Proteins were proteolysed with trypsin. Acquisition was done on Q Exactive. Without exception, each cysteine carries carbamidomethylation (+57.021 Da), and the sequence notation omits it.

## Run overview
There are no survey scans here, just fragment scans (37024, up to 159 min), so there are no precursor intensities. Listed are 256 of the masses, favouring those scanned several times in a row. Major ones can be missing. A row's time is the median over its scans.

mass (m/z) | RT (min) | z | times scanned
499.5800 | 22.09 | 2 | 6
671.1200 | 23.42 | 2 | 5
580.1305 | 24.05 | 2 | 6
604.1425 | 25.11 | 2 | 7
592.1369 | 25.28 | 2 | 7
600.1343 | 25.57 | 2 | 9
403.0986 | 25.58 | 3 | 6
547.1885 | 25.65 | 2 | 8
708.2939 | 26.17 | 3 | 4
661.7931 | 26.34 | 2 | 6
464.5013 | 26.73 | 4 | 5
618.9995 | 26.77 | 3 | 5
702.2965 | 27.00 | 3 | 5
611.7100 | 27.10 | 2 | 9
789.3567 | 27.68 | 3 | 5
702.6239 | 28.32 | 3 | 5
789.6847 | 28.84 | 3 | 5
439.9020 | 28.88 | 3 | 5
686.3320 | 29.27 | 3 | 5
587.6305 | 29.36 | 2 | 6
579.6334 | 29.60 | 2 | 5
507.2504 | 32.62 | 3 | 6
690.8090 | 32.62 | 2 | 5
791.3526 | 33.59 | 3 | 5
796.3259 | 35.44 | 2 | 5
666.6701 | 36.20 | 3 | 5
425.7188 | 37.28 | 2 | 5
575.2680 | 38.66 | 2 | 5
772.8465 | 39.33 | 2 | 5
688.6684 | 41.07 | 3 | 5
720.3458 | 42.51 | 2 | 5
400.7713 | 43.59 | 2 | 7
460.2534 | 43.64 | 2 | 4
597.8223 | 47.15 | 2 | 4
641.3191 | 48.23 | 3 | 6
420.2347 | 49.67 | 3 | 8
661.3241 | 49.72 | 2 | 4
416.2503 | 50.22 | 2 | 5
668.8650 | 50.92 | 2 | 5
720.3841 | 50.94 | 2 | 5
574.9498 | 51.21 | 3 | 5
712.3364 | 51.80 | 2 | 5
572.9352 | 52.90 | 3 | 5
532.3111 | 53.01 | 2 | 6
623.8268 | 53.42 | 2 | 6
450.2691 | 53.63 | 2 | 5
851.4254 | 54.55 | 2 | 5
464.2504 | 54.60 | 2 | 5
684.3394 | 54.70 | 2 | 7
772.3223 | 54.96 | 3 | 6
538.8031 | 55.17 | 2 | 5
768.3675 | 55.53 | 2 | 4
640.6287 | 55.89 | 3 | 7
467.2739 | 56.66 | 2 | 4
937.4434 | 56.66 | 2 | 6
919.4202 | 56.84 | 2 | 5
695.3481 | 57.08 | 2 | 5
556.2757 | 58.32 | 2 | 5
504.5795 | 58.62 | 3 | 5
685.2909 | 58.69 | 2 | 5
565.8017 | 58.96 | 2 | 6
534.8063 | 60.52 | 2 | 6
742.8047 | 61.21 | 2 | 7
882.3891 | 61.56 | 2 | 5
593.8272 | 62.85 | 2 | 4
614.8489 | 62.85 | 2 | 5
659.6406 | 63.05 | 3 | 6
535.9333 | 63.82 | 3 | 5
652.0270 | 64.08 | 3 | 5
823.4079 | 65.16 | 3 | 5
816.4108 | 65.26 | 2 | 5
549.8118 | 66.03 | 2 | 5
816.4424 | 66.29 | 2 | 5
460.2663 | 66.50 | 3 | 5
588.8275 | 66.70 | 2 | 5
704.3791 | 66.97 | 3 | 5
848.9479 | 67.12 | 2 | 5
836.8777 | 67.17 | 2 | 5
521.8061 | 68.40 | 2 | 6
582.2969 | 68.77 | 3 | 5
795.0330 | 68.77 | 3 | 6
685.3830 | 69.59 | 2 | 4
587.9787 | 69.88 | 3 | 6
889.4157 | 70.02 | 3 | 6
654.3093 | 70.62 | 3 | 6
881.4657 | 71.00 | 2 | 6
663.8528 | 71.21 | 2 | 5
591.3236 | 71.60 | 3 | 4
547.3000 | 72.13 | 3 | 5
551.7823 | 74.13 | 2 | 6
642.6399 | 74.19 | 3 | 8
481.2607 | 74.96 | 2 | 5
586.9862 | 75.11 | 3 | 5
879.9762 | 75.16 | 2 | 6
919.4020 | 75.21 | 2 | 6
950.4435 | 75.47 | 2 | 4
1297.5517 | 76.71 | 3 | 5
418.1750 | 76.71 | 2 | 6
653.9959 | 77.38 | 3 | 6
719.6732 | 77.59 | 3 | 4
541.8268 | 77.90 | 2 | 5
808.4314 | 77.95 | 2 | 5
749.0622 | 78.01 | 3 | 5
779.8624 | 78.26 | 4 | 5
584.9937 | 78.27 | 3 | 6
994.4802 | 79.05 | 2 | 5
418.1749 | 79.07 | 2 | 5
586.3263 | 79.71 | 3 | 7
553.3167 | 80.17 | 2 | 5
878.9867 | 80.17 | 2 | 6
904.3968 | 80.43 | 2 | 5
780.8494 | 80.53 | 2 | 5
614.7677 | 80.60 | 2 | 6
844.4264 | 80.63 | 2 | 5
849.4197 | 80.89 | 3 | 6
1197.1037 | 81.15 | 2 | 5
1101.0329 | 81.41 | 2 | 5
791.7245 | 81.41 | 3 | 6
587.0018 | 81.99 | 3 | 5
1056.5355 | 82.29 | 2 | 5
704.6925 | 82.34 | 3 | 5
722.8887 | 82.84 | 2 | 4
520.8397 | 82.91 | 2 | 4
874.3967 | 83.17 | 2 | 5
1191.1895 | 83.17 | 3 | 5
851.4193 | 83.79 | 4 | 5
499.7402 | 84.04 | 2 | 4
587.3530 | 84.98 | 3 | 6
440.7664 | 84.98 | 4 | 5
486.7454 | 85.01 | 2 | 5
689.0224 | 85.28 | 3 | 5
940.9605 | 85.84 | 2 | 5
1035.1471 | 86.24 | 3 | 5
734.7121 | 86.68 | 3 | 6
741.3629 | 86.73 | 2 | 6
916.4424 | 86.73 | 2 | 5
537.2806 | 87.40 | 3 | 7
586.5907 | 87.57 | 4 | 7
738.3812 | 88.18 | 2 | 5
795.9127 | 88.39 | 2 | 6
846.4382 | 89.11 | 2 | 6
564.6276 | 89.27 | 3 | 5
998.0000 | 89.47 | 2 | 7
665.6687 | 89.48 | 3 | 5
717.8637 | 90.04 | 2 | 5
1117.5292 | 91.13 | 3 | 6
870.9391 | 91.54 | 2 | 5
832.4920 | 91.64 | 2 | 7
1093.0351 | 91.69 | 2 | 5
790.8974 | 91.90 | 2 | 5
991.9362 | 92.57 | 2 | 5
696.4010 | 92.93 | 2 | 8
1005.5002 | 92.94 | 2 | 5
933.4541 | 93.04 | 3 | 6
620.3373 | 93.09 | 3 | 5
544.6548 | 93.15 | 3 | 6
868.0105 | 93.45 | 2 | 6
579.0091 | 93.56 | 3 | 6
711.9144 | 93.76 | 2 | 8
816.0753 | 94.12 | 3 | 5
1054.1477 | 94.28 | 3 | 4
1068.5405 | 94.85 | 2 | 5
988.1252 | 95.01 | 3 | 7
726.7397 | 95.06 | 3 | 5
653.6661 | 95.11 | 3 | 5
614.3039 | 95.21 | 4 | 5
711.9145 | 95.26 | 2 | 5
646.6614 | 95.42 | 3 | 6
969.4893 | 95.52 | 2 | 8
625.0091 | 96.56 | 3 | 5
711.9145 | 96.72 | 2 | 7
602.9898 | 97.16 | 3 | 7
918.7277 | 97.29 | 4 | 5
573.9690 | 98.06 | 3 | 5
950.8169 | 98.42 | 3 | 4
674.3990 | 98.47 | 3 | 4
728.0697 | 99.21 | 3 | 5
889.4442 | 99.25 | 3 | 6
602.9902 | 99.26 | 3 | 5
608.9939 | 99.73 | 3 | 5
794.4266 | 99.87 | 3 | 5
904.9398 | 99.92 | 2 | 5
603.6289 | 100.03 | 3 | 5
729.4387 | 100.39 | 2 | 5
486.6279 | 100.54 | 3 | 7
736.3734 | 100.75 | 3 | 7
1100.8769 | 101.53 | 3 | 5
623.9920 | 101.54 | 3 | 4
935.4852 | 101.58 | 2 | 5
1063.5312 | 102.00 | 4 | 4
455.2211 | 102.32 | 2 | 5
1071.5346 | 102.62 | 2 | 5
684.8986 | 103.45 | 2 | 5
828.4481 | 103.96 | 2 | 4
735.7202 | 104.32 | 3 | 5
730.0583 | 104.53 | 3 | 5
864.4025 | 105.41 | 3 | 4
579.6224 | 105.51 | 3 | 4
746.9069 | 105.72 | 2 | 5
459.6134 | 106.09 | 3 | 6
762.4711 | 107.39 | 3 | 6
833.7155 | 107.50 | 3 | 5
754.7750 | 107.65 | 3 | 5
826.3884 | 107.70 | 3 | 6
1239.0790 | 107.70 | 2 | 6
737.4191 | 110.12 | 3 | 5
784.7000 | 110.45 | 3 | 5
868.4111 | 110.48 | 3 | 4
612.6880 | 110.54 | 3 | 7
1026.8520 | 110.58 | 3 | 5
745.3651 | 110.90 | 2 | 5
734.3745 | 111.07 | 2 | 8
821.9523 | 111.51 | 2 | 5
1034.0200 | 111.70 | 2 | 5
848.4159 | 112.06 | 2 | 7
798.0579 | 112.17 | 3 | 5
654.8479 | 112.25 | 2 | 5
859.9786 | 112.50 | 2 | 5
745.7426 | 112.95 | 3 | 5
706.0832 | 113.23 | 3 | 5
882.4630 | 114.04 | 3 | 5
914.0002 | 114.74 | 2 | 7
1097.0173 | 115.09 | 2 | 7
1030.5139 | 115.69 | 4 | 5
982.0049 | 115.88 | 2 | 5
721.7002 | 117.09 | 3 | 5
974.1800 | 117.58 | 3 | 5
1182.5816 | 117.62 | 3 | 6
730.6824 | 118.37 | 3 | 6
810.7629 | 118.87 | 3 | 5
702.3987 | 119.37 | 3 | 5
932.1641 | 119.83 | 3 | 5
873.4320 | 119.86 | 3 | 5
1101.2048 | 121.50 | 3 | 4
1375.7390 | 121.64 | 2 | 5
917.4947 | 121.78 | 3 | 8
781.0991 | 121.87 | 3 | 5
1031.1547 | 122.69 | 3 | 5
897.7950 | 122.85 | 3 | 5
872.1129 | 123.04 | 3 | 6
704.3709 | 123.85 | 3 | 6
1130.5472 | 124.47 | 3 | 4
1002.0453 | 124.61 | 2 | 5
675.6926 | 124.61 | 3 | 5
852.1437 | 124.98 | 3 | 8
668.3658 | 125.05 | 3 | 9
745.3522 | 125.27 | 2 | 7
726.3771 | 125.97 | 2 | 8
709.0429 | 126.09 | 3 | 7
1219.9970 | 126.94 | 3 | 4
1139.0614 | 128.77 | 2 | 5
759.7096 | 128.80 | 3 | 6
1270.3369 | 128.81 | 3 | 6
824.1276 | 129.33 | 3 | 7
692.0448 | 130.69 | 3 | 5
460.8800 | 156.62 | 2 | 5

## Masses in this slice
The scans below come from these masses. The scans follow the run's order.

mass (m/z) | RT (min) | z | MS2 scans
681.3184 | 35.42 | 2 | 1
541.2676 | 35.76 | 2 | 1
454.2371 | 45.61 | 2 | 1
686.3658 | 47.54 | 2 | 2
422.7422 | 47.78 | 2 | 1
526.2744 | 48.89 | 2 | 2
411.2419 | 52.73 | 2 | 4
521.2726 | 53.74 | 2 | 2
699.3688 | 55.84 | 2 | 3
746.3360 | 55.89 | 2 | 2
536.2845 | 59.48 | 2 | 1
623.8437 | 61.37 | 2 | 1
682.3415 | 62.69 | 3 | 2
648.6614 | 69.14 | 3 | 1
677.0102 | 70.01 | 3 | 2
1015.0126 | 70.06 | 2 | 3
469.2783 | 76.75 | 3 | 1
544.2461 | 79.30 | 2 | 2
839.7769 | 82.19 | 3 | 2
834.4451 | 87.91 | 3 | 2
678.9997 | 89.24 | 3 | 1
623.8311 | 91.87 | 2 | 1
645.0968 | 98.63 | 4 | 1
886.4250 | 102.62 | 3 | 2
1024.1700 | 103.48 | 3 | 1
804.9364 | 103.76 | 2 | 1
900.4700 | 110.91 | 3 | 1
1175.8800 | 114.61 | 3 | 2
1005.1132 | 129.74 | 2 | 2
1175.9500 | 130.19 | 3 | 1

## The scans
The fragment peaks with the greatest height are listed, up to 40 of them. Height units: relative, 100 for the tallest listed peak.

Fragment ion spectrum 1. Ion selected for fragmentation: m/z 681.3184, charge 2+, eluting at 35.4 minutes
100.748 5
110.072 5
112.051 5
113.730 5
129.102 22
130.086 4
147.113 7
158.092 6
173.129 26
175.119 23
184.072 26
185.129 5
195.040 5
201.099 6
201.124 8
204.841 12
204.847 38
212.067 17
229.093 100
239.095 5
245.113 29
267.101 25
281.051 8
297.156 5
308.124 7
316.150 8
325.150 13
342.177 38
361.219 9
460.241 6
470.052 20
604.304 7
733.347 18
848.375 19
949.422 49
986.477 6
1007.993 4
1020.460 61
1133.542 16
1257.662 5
Peaks accounted for: {"b2": 229.09, "y9": 1020.46, "y8": 949.42, "b3": 342.18, "y1": 175.12, "y7": 848.38, "y6": 733.35, "b2-NH3": 212.07, "y10": 1133.54, "b3-NH3": 325.15, "y3": 361.22, "y5": 604.30, "a2": 201.10, "y1-NH3": 158.09, "internal LA": 185.13}
Rank 1: NNLATDEQDSVR
Posterior probability: 99%
Competing matches: none

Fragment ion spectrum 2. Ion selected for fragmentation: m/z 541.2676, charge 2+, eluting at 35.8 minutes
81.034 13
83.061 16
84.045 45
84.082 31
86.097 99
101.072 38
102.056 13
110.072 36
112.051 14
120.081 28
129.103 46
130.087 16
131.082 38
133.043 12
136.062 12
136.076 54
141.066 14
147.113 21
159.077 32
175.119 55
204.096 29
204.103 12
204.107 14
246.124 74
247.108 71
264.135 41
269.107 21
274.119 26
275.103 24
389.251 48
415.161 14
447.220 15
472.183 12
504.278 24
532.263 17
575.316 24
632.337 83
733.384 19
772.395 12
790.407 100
Peaks accounted for: {"y8": 790.41, "immonium L/I": 86.10, "y6": 632.34, "y1": 175.12, "immonium Y": 136.08, "y3": 389.25, "immonium Q-NH3": 84.05, "a2": 264.14, "internal GT-CO": 131.08, "a1": 101.07, "internal GT": 159.08, "b2-H2O": 274.12, "b2-NH3": 275.10, "y5": 575.32, "y4": 504.28, "y7": 733.38, "p-H2O 2+": 532.26, "internal GT-H2O": 141.07, "y8-H2O": 772.40}
Rank 1: QYGTGADTLR
Posterior probability: 99%
Competing matches: none

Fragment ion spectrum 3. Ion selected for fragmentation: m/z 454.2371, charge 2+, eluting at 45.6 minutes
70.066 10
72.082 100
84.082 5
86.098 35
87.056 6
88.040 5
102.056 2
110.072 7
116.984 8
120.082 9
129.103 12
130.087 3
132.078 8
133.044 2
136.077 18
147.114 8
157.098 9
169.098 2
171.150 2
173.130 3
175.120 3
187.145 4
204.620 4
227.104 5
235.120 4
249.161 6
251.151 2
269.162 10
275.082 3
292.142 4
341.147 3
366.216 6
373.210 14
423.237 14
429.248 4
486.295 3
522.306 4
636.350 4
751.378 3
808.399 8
Peaks accounted for: {"immonium V": 72.08, "immonium L/I": 86.10, "y4": 423.24, "a2": 129.10, "y2": 269.16, "immonium P": 70.07, "b2": 157.10, "y8": 808.40, "immonium H": 110.07, "immonium N": 87.06, "y3": 366.22, "immonium D": 88.04, "y6": 636.35, "internal PH": 235.12, "y5": 522.31, "internal GPH": 292.14, "y7": 751.38, "y2-H2O": 251.15}
Rank 1: VGDNVGPHL
Posterior probability: 99%
Competing matches: none

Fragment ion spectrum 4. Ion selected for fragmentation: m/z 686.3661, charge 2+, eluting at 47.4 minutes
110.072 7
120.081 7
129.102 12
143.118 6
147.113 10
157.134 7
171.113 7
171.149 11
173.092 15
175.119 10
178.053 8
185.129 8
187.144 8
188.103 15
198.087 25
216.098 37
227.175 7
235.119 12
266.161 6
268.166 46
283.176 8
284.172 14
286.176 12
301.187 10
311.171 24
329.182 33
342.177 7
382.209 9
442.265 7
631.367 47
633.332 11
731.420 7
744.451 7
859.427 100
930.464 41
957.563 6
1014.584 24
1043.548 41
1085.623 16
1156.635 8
Peaks accounted for: {"y8": 859.43, "y10": 1043.55, "y9": 930.46, "b2": 216.10, "b3": 329.18, "b2-H2O": 198.09, "b3-H2O": 311.17, "a2": 188.10, "y6": 633.33, "y1": 175.12, "a3": 301.19, "internal LA": 185.13, "y11": 1156.64, "internal LA-CO": 157.13, "b4": 442.27, "internal IL": 227.18}
Rank 1: NTILAPEASSVNR
Posterior probability: 99%
Competing matches: none

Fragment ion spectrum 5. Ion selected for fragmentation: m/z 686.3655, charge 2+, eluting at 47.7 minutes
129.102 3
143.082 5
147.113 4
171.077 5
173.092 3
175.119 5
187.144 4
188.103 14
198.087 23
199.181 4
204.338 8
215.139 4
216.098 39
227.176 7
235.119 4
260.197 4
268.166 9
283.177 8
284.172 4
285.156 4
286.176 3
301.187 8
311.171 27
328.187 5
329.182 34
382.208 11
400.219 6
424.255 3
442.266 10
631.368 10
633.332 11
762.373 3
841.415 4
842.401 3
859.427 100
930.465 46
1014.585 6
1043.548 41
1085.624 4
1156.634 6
Same precursor as scan 4 and at about the same time. The peaks in common include scan 4's b3, b4, y1, y6, y8, y9, y10 and y11.
Peaks accounted for: {"y8": 859.43, "y9": 930.47, "y10": 1043.55, "b2": 216.10, "b3": 329.18, "b3-H2O": 311.17, "b2-H2O": 198.09, "a2": 188.10, "y6": 633.33, "b4": 442.27, "a3": 301.19, "internal IL": 227.18, "y11": 1156.63, "y1": 175.12, "internal TI": 215.14, "internal IL-CO": 199.18, "y8-H2O": 841.42, "internal TI-CO": 187.14, "y8-NH3": 842.40, "y7": 762.37, "b4-H2O": 424.26}
Rank 1: NTILAPEASSVNR
Posterior probability: 99%
Competing matches: none

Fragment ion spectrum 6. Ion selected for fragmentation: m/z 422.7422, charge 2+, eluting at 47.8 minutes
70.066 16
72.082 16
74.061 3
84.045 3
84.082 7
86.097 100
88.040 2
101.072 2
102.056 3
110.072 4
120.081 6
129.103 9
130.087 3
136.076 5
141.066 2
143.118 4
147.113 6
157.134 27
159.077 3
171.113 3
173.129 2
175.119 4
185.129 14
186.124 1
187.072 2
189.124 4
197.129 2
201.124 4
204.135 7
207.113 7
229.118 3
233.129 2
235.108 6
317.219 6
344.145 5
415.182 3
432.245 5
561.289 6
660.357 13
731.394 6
Peaks accounted for: {"immonium L/I": 86.10, "a2": 157.13, "immonium V": 72.08, "b2": 185.13, "y6": 660.36, "y1-H2O": 129.10, "y2": 204.14, "immonium K-NH3": 84.08, "y3": 317.22, "y7": 731.39, "y1": 147.11, "y5": 561.29, "y4": 432.25, "internal VED": 344.15, "internal AV-CO": 143.12, "internal VE-CO": 201.12, "immonium E-H2O": 84.05, "internal AVED": 415.18, "internal AV": 171.11, "internal VE": 229.12, "y1-NH3": 130.09, "immonium E": 102.06, "immonium D": 88.04, "y2-H2O": 186.12}
Rank 1: LAVEDLGK
Posterior probability: 99%
Competing matches: none

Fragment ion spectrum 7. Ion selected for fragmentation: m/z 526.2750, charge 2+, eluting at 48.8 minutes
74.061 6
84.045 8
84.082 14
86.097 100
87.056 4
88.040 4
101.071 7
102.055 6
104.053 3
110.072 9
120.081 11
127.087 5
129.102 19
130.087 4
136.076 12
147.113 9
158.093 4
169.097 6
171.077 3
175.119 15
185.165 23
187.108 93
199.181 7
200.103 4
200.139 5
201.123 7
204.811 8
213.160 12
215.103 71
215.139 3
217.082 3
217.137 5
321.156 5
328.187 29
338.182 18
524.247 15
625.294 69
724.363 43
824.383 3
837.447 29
Peaks accounted for: {"immonium L/I": 86.10, "a2": 187.11, "b2": 215.10, "y5": 625.29, "y6": 724.36, "y7": 837.45, "b3": 328.19, "internal VL-CO": 185.17, "y2": 338.18, "y1": 175.12, "y4": 524.25, "immonium Y": 136.08, "internal VL": 213.16, "immonium E-H2O": 84.05, "internal VT": 201.12, "immonium T": 74.06, "immonium E": 102.06, "y2-NH3": 321.16, "y1-NH3": 158.09, "a1": 88.04}
Rank 1: DVLVTGEYR
Posterior probability: 99%
Competing matches: none

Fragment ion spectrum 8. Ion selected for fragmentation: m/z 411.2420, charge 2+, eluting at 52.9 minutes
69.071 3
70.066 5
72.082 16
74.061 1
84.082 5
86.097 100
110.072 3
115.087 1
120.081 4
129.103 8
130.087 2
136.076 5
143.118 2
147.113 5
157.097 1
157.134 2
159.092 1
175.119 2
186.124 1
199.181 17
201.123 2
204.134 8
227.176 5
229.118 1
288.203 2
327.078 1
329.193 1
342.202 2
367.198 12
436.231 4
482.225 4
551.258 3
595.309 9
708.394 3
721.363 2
Peaks accounted for: {"immonium L/I": 86.10, "a2": 199.18, "y3": 367.20, "y5": 595.31, "y2": 204.13, "y1-H2O": 129.10, "immonium Y": 136.08, "y1": 147.11, "immonium K-NH3": 84.08, "b2": 227.18, "y4": 482.23, "y6": 708.39, "y1-NH3": 130.09, "internal LLD": 342.20, "internal LD-CO": 201.12, "internal LD": 229.12, "y2-H2O": 186.12}
Rank 1: ILLDYGK
Posterior probability: 98%
Competing matches: none

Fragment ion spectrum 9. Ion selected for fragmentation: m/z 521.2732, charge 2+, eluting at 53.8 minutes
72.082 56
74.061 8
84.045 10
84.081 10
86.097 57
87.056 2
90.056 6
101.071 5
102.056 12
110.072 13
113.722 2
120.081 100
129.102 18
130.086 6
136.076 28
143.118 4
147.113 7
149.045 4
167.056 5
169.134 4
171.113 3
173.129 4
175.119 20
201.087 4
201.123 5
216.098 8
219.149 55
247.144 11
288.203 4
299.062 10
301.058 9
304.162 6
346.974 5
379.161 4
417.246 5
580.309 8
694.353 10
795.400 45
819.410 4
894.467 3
Peaks accounted for: {"immonium F": 120.08, "immonium L/I": 86.10, "immonium V": 72.08, "a2": 219.15, "y6": 795.40, "immonium Y": 136.08, "y1": 175.12, "immonium E": 102.06, "b2": 247.14, "y5": 694.35, "immonium E-H2O": 84.05, "internal TN": 216.10, "y4": 580.31, "immonium T": 74.06, "y2": 304.16, "internal VT": 201.12, "y3": 417.25, "internal TNY": 379.16, "internal VT-CO": 173.13, "y7": 894.47, "immonium N": 87.06}
Rank 1: FVTNYIER
Posterior probability: 99%
Competing matches: none

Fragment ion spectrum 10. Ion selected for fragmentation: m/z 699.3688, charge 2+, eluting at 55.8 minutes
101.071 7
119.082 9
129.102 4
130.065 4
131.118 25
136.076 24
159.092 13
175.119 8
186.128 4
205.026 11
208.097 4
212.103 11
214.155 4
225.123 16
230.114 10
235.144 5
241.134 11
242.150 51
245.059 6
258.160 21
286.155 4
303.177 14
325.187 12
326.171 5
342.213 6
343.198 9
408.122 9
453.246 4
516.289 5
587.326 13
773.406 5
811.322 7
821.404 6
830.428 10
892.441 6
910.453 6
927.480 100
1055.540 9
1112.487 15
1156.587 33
Peaks accounted for: {"y8": 927.48, "b2": 242.15, "y10": 1156.59, "b2-NH3": 225.12, "y5": 587.33, "immonium W": 159.09, "b3-H2O": 325.19, "internal QT-H2O": 212.10, "internal QT": 230.11, "y7": 830.43, "y9": 1055.54, "b3": 343.20, "y1": 175.12, "immonium Q": 101.07, "y8-NH3": 910.45, "b3-NH3": 326.17, "y6": 773.41, "y4": 516.29, "b4-H2O": 453.25, "a2": 214.16}
Rank 1: IQTQPGWANNLR
Posterior probability: 99%
Competing matches: none

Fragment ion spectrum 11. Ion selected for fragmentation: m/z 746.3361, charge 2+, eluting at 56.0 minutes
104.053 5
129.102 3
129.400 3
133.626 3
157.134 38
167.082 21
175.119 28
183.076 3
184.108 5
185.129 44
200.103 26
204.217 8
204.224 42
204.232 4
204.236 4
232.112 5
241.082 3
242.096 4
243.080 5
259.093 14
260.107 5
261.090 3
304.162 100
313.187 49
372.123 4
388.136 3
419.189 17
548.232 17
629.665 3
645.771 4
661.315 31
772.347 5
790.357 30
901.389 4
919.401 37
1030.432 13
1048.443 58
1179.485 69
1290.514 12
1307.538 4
Peaks accounted for: nothing assigned
Rank 1: not identified

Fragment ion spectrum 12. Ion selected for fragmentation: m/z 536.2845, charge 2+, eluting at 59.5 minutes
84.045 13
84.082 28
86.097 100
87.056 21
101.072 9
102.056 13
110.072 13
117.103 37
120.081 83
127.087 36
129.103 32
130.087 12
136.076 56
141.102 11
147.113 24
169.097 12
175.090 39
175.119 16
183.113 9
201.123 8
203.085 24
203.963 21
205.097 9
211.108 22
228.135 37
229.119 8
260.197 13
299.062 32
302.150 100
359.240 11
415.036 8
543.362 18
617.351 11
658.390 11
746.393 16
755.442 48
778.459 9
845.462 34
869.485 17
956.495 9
Peaks accounted for: {"immonium L/I": 86.10, "y7": 755.44, "a2": 175.09, "b2": 203.09, "immonium N": 87.06, "y5": 543.36, "y8": 869.49, "y1": 175.12, "y6": 658.39, "y3": 359.24}
Rank 1: AMNPDAILAR
Posterior probability: 99%
Competing matches: none

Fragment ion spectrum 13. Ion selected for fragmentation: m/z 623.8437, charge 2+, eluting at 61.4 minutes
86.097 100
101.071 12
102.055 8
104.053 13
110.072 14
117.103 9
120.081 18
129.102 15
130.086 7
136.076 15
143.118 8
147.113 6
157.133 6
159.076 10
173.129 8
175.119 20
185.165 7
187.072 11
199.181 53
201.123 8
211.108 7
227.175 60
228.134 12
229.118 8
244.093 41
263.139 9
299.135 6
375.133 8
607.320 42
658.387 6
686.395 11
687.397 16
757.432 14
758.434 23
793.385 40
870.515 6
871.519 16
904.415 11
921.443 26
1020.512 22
Peaks accounted for: {"immonium L/I": 86.10, "b2": 227.18, "a2": 199.18, "y5": 607.32, "y7": 793.39, "y8": 921.44, "y9": 1020.51, "y1": 175.12, "immonium F": 120.08, "immonium Q": 101.07, "internal VQ": 228.13, "y8-NH3": 904.42, "immonium E": 102.06}
Rank 1: LLVQGEPFTSR
Posterior probability: 99%
Competing matches: none
Probably mixed in: DAGMIAGLNVQR (2+), giving b2 187.07, b3 244.09, b4 375.13, y6 686.40, y7 757.43, y8 870.52

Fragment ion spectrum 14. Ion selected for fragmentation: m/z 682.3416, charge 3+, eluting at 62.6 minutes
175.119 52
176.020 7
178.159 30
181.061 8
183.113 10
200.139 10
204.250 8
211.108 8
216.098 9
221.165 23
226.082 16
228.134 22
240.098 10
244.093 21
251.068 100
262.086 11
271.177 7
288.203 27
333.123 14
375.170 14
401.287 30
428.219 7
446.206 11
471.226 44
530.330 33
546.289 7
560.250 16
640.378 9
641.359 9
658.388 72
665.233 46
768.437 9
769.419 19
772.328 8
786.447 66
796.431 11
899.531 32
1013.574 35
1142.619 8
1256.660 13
Peaks accounted for: {"y5": 658.39, "y6": 786.45, "y1": 175.12, "y8": 1013.57, "y4": 530.33, "y7": 899.53, "y3": 401.29, "y2": 288.20, "b2": 228.13, "internal NE": 244.09, "y6-NH3": 769.42, "b5": 560.25, "internal NE-H2O": 226.08, "internal NM(+15.99)A": 333.12, "b3": 375.17, "y10": 1256.66, "internal NM(+15.99)": 262.09, "b4": 446.21, "a2": 200.14, "y6-H2O": 768.44, "internal NT": 216.10, "y5-NH3": 641.36, "y5-H2O": 640.38, "b2-NH3": 211.11, "b7-NH3": 772.33, "y9": 1142.62, "y2-NH3": 271.18}
Rank 1: LNM(+15.99)ANTQNENLQQELLR
Posterior probability: 99%
Competing matches: none

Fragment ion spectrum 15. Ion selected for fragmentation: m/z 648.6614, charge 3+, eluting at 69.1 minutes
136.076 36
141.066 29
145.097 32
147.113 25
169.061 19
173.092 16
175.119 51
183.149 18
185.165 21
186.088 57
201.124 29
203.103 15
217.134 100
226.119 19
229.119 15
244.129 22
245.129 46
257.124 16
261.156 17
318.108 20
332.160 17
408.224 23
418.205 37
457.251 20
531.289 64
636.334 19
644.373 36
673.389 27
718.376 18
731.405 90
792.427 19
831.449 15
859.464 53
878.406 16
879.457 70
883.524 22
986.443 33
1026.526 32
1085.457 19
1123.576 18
Peaks accounted for: {"y6": 731.41, "y4": 531.29, "b2": 186.09, "y7": 859.46, "y1": 175.12, "y3": 418.21, "y5": 644.37, "b9": 986.44, "b2-NH3": 169.06, "b3": 257.12}
Rank 1: ANAEN(+0.98)KVEEVQSLINER
Posterior probability: 85%
Competing matches: none

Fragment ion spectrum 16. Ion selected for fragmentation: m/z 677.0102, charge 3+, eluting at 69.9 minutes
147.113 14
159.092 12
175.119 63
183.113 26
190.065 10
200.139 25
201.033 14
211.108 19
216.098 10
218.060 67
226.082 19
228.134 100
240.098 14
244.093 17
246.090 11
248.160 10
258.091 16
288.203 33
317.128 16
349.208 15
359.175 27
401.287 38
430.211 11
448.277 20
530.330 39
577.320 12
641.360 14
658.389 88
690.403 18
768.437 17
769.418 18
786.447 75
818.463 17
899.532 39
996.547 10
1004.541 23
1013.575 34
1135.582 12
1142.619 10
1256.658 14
Compared with scan 14, this peptide measures about 15.99 Da lighter. The peaks in common include scan 14's y3, y4, y5, y6, y7, y8, y9 and y10. Moved by the same mass: that scan's b3 to 359.18, b4 to 430.21.
Peaks accounted for: {"b2": 228.13, "y5": 658.39, "y6": 786.45, "y1": 175.12, "y4": 530.33, "y7": 899.53, "y3": 401.29, "y8": 1013.58, "y2": 288.20, "b3": 359.18, "a2": 200.14, "b2-NH3": 211.11, "internal NE-H2O": 226.08, "y6-NH3": 769.42, "internal NE": 244.09, "y6-H2O": 768.44, "internal NMA": 317.13, "y5-NH3": 641.36, "y10": 1256.66, "b4": 430.21, "internal NM": 246.09, "internal NT": 216.10, "y9": 1142.62, "y8-NH3": 996.55}
Rank 1: LNMANTQNENLQQELLR
Posterior probability: 99%
Competing matches: none
Probably mixed in: GCMWQLEVTTK (2+), giving y1 147.11, b2 218.06, y2 248.16, y3 349.21, y4 448.28, y5 577.32, y6 690.40, y7 818.46, y8 1004.54, y9 1135.58

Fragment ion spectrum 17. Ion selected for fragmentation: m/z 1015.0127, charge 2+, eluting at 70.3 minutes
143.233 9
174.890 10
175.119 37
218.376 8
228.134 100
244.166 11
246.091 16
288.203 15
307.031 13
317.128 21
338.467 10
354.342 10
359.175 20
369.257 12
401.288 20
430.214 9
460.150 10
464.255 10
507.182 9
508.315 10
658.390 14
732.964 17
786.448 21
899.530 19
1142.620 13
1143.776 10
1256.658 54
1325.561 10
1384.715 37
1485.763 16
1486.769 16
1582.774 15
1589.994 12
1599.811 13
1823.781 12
The same neutral mass as scan 16, at another charge and at about the same time. Shared peaks include scan 16's y1, y2, y3, y5, y6, y7, y9 and y10.
Peaks accounted for: {"b2": 228.13, "y10": 1256.66, "y11": 1384.72, "y1": 175.12, "y6": 786.45, "internal NMA": 317.13, "b3": 359.18, "y3": 401.29, "y7": 899.53, "y12 isotope": 1486.77, "internal NM": 246.09, "y12": 1485.76, "y13-NH3": 1582.77, "y2": 288.20, "y5": 658.39, "y13": 1599.81, "y9": 1142.62, "b4": 430.21}
Rank 1: LNMANTQNENLQQELLR
Posterior probability: 99%
Competing matches: none

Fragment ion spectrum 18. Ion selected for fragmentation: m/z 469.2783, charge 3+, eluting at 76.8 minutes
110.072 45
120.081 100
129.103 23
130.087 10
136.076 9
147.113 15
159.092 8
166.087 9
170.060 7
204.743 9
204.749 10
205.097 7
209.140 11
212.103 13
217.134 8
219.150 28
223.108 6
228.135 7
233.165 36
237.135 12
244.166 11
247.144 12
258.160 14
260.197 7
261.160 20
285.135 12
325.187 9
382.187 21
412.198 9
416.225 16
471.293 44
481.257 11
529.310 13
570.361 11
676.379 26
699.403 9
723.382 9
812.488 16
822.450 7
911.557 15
Peaks accounted for: {"immonium F": 120.08, "immonium H": 110.07, "y4": 471.29, "y1-H2O": 129.10, "internal PFH": 382.19, "y7": 812.49, "y1": 147.11, "y8": 911.56, "internal PN": 212.10, "internal HV": 237.14, "internal FH": 285.14, "internal HV-CO": 209.14, "y5": 570.36, "internal PFHV": 481.26, "y1-NH3": 130.09, "y6": 699.40, "internal PFHVLE": 723.38, "internal PNL": 325.19, "internal NL": 228.14, "y2": 260.20}
Rank 1: IPFHVLEVPNLK
Posterior probability: 99%
Competing matches: none

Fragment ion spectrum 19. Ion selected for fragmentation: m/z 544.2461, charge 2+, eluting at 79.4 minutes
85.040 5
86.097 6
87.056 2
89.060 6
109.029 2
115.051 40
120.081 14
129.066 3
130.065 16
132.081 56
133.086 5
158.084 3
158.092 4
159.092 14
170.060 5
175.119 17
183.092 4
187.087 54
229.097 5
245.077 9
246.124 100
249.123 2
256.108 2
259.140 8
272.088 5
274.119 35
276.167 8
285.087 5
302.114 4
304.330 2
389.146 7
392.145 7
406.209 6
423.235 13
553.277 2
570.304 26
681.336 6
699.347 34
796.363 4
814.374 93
Peaks accounted for: nothing assigned
Rank 1: no peptide assigned

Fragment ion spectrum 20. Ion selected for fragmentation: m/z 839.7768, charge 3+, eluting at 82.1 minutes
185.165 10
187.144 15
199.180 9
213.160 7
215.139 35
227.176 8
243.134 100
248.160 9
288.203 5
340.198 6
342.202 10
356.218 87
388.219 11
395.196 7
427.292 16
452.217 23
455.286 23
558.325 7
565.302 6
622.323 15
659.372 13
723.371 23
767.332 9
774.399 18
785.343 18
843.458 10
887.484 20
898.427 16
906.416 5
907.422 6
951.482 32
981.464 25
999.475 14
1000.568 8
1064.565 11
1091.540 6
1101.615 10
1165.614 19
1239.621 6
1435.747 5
Peaks accounted for: {"b2": 243.13, "b3": 356.22, "a2": 215.14, "y9": 951.48, "y4": 452.22, "y7": 723.37, "b4": 455.29, "y9-CH4SO": 887.48, "y11": 1165.61, "y8-CH4SO": 774.40, "a4": 427.29, "y6": 622.32, "y7-CH4SO": 659.37, "y10": 1064.57, "y4-CH4SO": 388.22, "internal LV-CO": 185.17, "internal ELV": 342.20, "y11-CH4SO": 1101.62, "y2": 248.16, "internal IL-CO": 199.18, "internal IL": 227.18, "y10-CH4SO": 1000.57, "y3": 395.20, "y6-CH4SO": 558.33, "internal LV": 213.16, "y5": 565.30, "internal PNK": 340.20, "b11": 1239.62, "b13-H2O": 1435.75}
Rank 1: IELVPNKDDNTLTILDTGIGM(+15.99)TK
Posterior probability: 99%
Competing matches: none

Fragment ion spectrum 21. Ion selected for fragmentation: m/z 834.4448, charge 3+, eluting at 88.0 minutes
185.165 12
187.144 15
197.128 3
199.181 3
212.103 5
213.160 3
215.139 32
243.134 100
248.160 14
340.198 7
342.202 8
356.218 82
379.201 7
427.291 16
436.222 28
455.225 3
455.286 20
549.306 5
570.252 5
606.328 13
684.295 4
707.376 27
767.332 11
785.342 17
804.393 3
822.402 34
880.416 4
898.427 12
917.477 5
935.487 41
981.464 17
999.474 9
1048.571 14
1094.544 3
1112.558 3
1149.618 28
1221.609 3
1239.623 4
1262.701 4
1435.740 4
Relative to scan 20, this peptide measures about 16.00 Da lighter. Recurring here: that scan's b2, b3, b4, b11 and y2. Shifted by that mass: scan 20's y3 to 379.20, y4 to 436.22, y5 to 549.31, y6 to 606.33, y7 to 707.38.
Peaks accounted for: {"b2": 243.13, "b3": 356.22, "y9": 935.49, "y8": 822.40, "a2": 215.14, "y4": 436.22, "y11": 1149.62, "y7": 707.38, "b4": 455.29, "a4": 427.29, "y10": 1048.57, "y2": 248.16, "y6": 606.33, "internal LV-CO": 185.17, "internal ELV": 342.20, "y3": 379.20, "internal PNK": 340.20, "y5": 549.31, "internal PN": 212.10, "internal PNKDD": 570.25, "y9-H2O": 917.48, "b13-H2O": 1435.74, "y12": 1262.70, "b11": 1239.62, "internal PNKDDN": 684.30, "internal PNKD": 455.23, "b11-H2O": 1221.61, "internal VP": 197.13, "y8-H2O": 804.39, "internal LV": 213.16}
Rank 1: IELVPNKDDNTLTILDTGIGMTK
Posterior probability: 99%
Competing matches: none

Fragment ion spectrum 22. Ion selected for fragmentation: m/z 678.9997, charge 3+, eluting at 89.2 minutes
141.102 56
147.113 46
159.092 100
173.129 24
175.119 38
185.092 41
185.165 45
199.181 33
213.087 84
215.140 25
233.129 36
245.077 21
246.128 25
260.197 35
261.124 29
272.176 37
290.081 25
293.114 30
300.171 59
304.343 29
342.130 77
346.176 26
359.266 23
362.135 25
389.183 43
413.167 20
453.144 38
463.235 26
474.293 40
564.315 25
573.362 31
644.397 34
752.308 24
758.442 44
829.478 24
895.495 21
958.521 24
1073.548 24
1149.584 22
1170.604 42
Peaks accounted for: {"immonium W": 159.09, "internal PD": 213.09, "internal PDE": 342.13, "b2": 300.17, "y1": 147.11, "y7": 758.44, "y11": 1170.60, "internal PD-CO": 185.09, "y4": 474.29, "internal YEC": 453.14, "a2": 272.18, "y2": 260.20, "y6": 644.40, "y5": 573.36, "internal YE": 293.11, "b3": 463.24, "internal EC": 290.08, "y10": 1073.55, "y9": 958.52, "b5": 752.31, "y8": 829.48, "y3": 359.27, "internal DE": 245.08, "internal PDEA": 413.17}
Rank 1: IWYECIPDEANAVDVLK
Posterior probability: 99%
Competing matches: none

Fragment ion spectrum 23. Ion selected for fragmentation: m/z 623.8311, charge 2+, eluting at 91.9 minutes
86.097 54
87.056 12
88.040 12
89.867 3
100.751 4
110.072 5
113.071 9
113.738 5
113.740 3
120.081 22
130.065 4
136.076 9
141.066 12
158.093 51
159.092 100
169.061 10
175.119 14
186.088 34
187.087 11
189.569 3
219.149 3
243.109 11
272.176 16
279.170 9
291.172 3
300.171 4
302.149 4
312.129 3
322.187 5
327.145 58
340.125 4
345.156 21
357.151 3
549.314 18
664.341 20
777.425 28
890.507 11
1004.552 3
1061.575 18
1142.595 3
Peaks accounted for: {"immonium L/I": 86.10, "a2": 158.09, "b2": 186.09, "y6": 777.43, "immonium F": 120.08, "y5": 664.34, "y9": 1061.58, "y4": 549.31, "y1": 175.12, "immonium D": 88.04, "a1": 87.06, "y7": 890.51, "b3": 243.11, "b2-NH3": 169.06, "y2": 322.19, "b4-NH3": 340.13, "y8": 1004.55, "b4": 357.15}
Rank 1: NAGNLLDNLFR
Posterior probability: 99%
Competing matches: none

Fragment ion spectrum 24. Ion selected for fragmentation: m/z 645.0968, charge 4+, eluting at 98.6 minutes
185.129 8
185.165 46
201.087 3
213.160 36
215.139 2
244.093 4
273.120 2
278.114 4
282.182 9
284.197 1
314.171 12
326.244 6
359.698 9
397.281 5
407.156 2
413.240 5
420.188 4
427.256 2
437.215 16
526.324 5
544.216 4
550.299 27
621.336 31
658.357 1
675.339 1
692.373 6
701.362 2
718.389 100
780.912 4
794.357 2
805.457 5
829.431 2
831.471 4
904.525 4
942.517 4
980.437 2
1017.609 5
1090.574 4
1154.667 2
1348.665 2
Peaks accounted for: nothing assigned
Rank 1: not identified

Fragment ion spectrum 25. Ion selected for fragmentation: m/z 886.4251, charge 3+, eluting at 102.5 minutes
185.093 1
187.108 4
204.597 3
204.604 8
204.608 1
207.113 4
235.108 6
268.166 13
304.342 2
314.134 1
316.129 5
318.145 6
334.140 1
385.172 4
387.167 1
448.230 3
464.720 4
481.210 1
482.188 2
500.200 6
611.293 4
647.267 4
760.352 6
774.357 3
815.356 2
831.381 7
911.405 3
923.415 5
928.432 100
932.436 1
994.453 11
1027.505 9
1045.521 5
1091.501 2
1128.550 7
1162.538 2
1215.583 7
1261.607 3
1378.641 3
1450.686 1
Peaks accounted for: {"y7": 928.43, "b3-H2O": 268.17, "y8": 1027.51, "y9": 1128.55, "y6": 831.38, "y10": 1215.58, "internal YA": 235.11, "internal P(+15.99)AEAD": 500.20, "internal PGY": 318.15, "b10": 1045.52, "internal P(+15.99)AEA": 385.17, "internal P(+15.99)AEADF": 647.27, "internal YA-CO": 207.11, "b2": 187.11, "y7 2+": 464.72, "y4": 611.29, "b12-H2O": 1261.61, "y7-NH3": 911.41, "y5": 774.36, "y3": 448.23, "y11": 1378.64, "b9": 932.44, "internal ADF": 334.14, "internal P(+15.99)A": 185.09, "internal P(+15.99)AE": 314.13, "internal PGYY": 481.21}
Rank 1: VSVP(+15.99)AEADFLYAYSTVPGYYSWR
Posterior probability: 70%
Competing matches: none

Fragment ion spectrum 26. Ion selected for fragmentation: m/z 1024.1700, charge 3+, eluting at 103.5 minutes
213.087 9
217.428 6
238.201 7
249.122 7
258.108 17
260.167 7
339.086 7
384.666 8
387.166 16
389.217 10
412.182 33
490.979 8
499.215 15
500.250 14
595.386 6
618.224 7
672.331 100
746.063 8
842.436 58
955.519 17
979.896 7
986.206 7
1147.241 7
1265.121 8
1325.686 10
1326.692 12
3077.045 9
Peaks accounted for: {"y6": 672.33, "y8": 842.44, "internal PDAQ": 412.18, "y9": 955.52, "b2": 258.11, "b3-H2O": 387.17, "internal PDAQS": 499.22, "b4-H2O": 500.25, "y12 isotope": 1326.69, "internal QFL": 389.22, "y12": 1325.69, "internal PD": 213.09}
Rank 1: EQFLQWTEALPDAQSPSWLGLPNNAEK at M+1
Posterior probability: 60%
Competing matches: none

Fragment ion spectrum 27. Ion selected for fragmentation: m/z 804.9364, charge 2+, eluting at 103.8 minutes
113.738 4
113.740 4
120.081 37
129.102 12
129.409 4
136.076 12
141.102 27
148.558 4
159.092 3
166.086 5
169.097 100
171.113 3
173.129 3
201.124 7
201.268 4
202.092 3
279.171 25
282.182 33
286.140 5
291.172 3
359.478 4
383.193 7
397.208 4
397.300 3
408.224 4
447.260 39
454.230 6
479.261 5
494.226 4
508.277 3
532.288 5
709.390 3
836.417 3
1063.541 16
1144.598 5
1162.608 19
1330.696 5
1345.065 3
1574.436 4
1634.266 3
Peaks accounted for: {"y4": 447.26, "immonium F": 120.08, "internal PAL": 282.18, "y2": 279.17, "b13": 1162.61, "b12": 1063.54, "internal PEGV": 383.19, "b5": 454.23, "internal EGV": 286.14, "b15": 1330.70, "b13-H2O": 1144.60, "y1": 166.09, "internal PGLE": 397.21, "b9": 836.42}
Rank 1: GPGLEPEGVVAGVPALF
Posterior probability: 90%
Competing matches: none

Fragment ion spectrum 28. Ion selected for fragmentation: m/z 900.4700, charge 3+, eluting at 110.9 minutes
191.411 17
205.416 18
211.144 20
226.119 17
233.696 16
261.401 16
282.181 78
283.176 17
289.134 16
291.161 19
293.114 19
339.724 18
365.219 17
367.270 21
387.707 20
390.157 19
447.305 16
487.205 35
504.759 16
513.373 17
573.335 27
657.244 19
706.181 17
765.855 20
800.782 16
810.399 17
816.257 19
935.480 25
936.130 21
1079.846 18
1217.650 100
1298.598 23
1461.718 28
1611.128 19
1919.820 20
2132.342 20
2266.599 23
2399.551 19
Peaks accounted for: {"y10": 1217.65, "b3": 282.18, "internal ELDE": 487.21, "y12": 1461.72, "y7": 935.48, "b2": 211.14, "internal PGK": 283.18}
Rank 1: LPALELDEELIEDPGKIEEFLER at M+2
Posterior probability: 60%
Competing matches: none

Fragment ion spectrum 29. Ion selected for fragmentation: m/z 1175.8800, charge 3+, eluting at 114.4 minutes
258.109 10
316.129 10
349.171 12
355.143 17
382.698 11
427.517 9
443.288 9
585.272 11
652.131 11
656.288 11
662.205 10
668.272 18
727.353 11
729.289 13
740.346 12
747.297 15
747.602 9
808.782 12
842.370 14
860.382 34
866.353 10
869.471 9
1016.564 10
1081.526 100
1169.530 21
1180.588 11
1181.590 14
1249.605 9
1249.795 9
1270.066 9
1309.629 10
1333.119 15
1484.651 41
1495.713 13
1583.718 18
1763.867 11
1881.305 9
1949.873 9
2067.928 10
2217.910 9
Peaks accounted for: {"y9": 1081.53, "b7": 860.38, "p-NH3 3+": 1169.53, "internal PPCPTD": 668.27, "internal PPC": 355.14, "b6": 747.30, "y10 isotope": 1181.59, "b7-H2O": 842.37, "b6-H2O": 729.29, "y12": 1495.71, "y6": 740.35, "y3": 349.17, "y10": 1180.59, "internal WE": 316.13, "internal EQ": 258.11, "y11": 1309.63}
Rank 1: TEQECVIPPCPTDSFPGLWEVPMIDYIDSK at M+2
Posterior probability: 90%
Competing matches: none

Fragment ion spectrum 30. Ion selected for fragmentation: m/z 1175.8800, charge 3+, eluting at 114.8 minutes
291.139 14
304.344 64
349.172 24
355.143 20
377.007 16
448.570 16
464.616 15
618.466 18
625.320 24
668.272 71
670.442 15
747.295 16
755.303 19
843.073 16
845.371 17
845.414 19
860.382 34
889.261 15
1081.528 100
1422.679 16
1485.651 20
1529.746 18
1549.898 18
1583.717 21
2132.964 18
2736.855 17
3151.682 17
Peaks accounted for: {"y9": 1081.53, "internal PPCPTD": 668.27, "b7": 860.38, "y5": 625.32, "y3": 349.17, "internal PPC": 355.14, "b6": 747.30}
Rank 1: TEQECVIPPCPTDSFPGLWEVPMIDYIDSK at M+2
Posterior probability: 60%
Competing matches: none

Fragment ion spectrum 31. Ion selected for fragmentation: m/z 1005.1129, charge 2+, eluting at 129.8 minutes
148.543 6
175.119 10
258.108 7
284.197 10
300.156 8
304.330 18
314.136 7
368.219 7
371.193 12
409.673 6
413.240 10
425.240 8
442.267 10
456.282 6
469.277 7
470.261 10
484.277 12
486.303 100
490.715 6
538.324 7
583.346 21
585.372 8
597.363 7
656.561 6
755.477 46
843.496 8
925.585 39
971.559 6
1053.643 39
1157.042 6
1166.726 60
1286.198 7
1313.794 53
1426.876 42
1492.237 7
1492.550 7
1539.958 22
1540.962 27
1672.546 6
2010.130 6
Peaks accounted for: {"y4": 486.30, "y11": 1166.73, "y12": 1313.79, "y7": 755.48, "y13": 1426.88, "y10": 1053.64, "y9": 925.59, "y14 isotope": 1540.96, "y14": 1539.96, "b6": 583.35, "internal AEGL": 371.19, "internal EGLI": 413.24, "b5": 470.26, "y1": 175.12, "a5": 442.27, "internal GLI": 284.20, "b3": 300.16, "y5": 585.37, "b8": 843.50, "internal AEG": 258.11, "y4-NH3": 469.28}
Rank 1: VAEGLILFIQGLGLVPTLR
Posterior probability: 99%
Competing matches: none

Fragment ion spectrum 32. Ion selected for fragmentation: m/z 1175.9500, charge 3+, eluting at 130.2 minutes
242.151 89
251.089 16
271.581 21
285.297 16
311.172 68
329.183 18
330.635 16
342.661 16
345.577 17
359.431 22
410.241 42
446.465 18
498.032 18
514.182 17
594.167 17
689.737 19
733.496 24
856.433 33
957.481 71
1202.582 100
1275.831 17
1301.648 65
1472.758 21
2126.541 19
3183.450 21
Peaks accounted for: {"y11": 1202.58, "b2": 242.15, "y8": 957.48, "b3-H2O": 311.17, "y12": 1301.65, "b4-H2O": 410.24, "y7": 856.43, "b3": 329.18}
Rank 1: IQSVPLVIGQFLEAVDQN(+0.98)TGIVGSTTGSNFYIR at M+1
Posterior probability: 45%
Competing matches: IQSVPLVIGQ(+0.98)FLEAVDQNTGIVGSTTGSNFYIR at M+1 - 5%; IQSVPLVIGQFLEAVDQ(+0.98)NTGIVGSTTGSNFYIR at M+1 - 5%

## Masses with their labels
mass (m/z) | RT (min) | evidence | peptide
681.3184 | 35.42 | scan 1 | NNLATDEQDSVR
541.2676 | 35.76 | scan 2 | QYGTGADTLR
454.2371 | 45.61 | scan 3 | VGDNVGPHL
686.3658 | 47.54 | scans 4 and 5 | NTILAPEASSVNR
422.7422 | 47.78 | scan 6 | LAVEDLGK
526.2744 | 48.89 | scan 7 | DVLVTGEYR
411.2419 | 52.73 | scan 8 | ILLDYGK
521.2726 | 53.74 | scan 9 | FVTNYIER
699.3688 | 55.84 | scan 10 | IQTQPGWANNLR
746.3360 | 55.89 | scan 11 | unknown
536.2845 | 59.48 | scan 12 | AMNPDAILAR
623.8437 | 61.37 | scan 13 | LLVQGEPFTSR
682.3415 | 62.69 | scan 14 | LNM(+15.99)ANTQNENLQQELLR
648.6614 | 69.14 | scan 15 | ANAEN(+0.98)KVEEVQSLINER
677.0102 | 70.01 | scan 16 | LNMANTQNENLQQELLR
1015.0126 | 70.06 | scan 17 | LNMANTQNENLQQELLR
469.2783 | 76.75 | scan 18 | IPFHVLEVPNLK
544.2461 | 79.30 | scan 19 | unknown
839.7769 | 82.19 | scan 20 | IELVPNKDDNTLTILDTGIGM(+15.99)TK
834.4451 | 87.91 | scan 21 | IELVPNKDDNTLTILDTGIGMTK
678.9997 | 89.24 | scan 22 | IWYECIPDEANAVDVLK
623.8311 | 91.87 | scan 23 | NAGNLLDNLFR
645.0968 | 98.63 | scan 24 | unknown
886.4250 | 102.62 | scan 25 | VSVP(+15.99)AEADFLYAYSTVPGYYSWR (uncertain)
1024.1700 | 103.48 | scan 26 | EQFLQWTEALPDAQSPSWLGLPNNAEK at M+1 (uncertain)
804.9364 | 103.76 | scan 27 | GPGLEPEGVVAGVPALF
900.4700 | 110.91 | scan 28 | LPALELDEELIEDPGKIEEFLER at M+2 (uncertain)
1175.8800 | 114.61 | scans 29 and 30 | TEQECVIPPCPTDSFPGLWEVPMIDYIDSK at M+2
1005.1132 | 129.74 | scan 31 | VAEGLILFIQGLGLVPTLR
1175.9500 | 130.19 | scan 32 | IQSVPLVIGQFLEAVDQN(+0.98)TGIVGSTTGSNFYIR at M+1 (only a guess)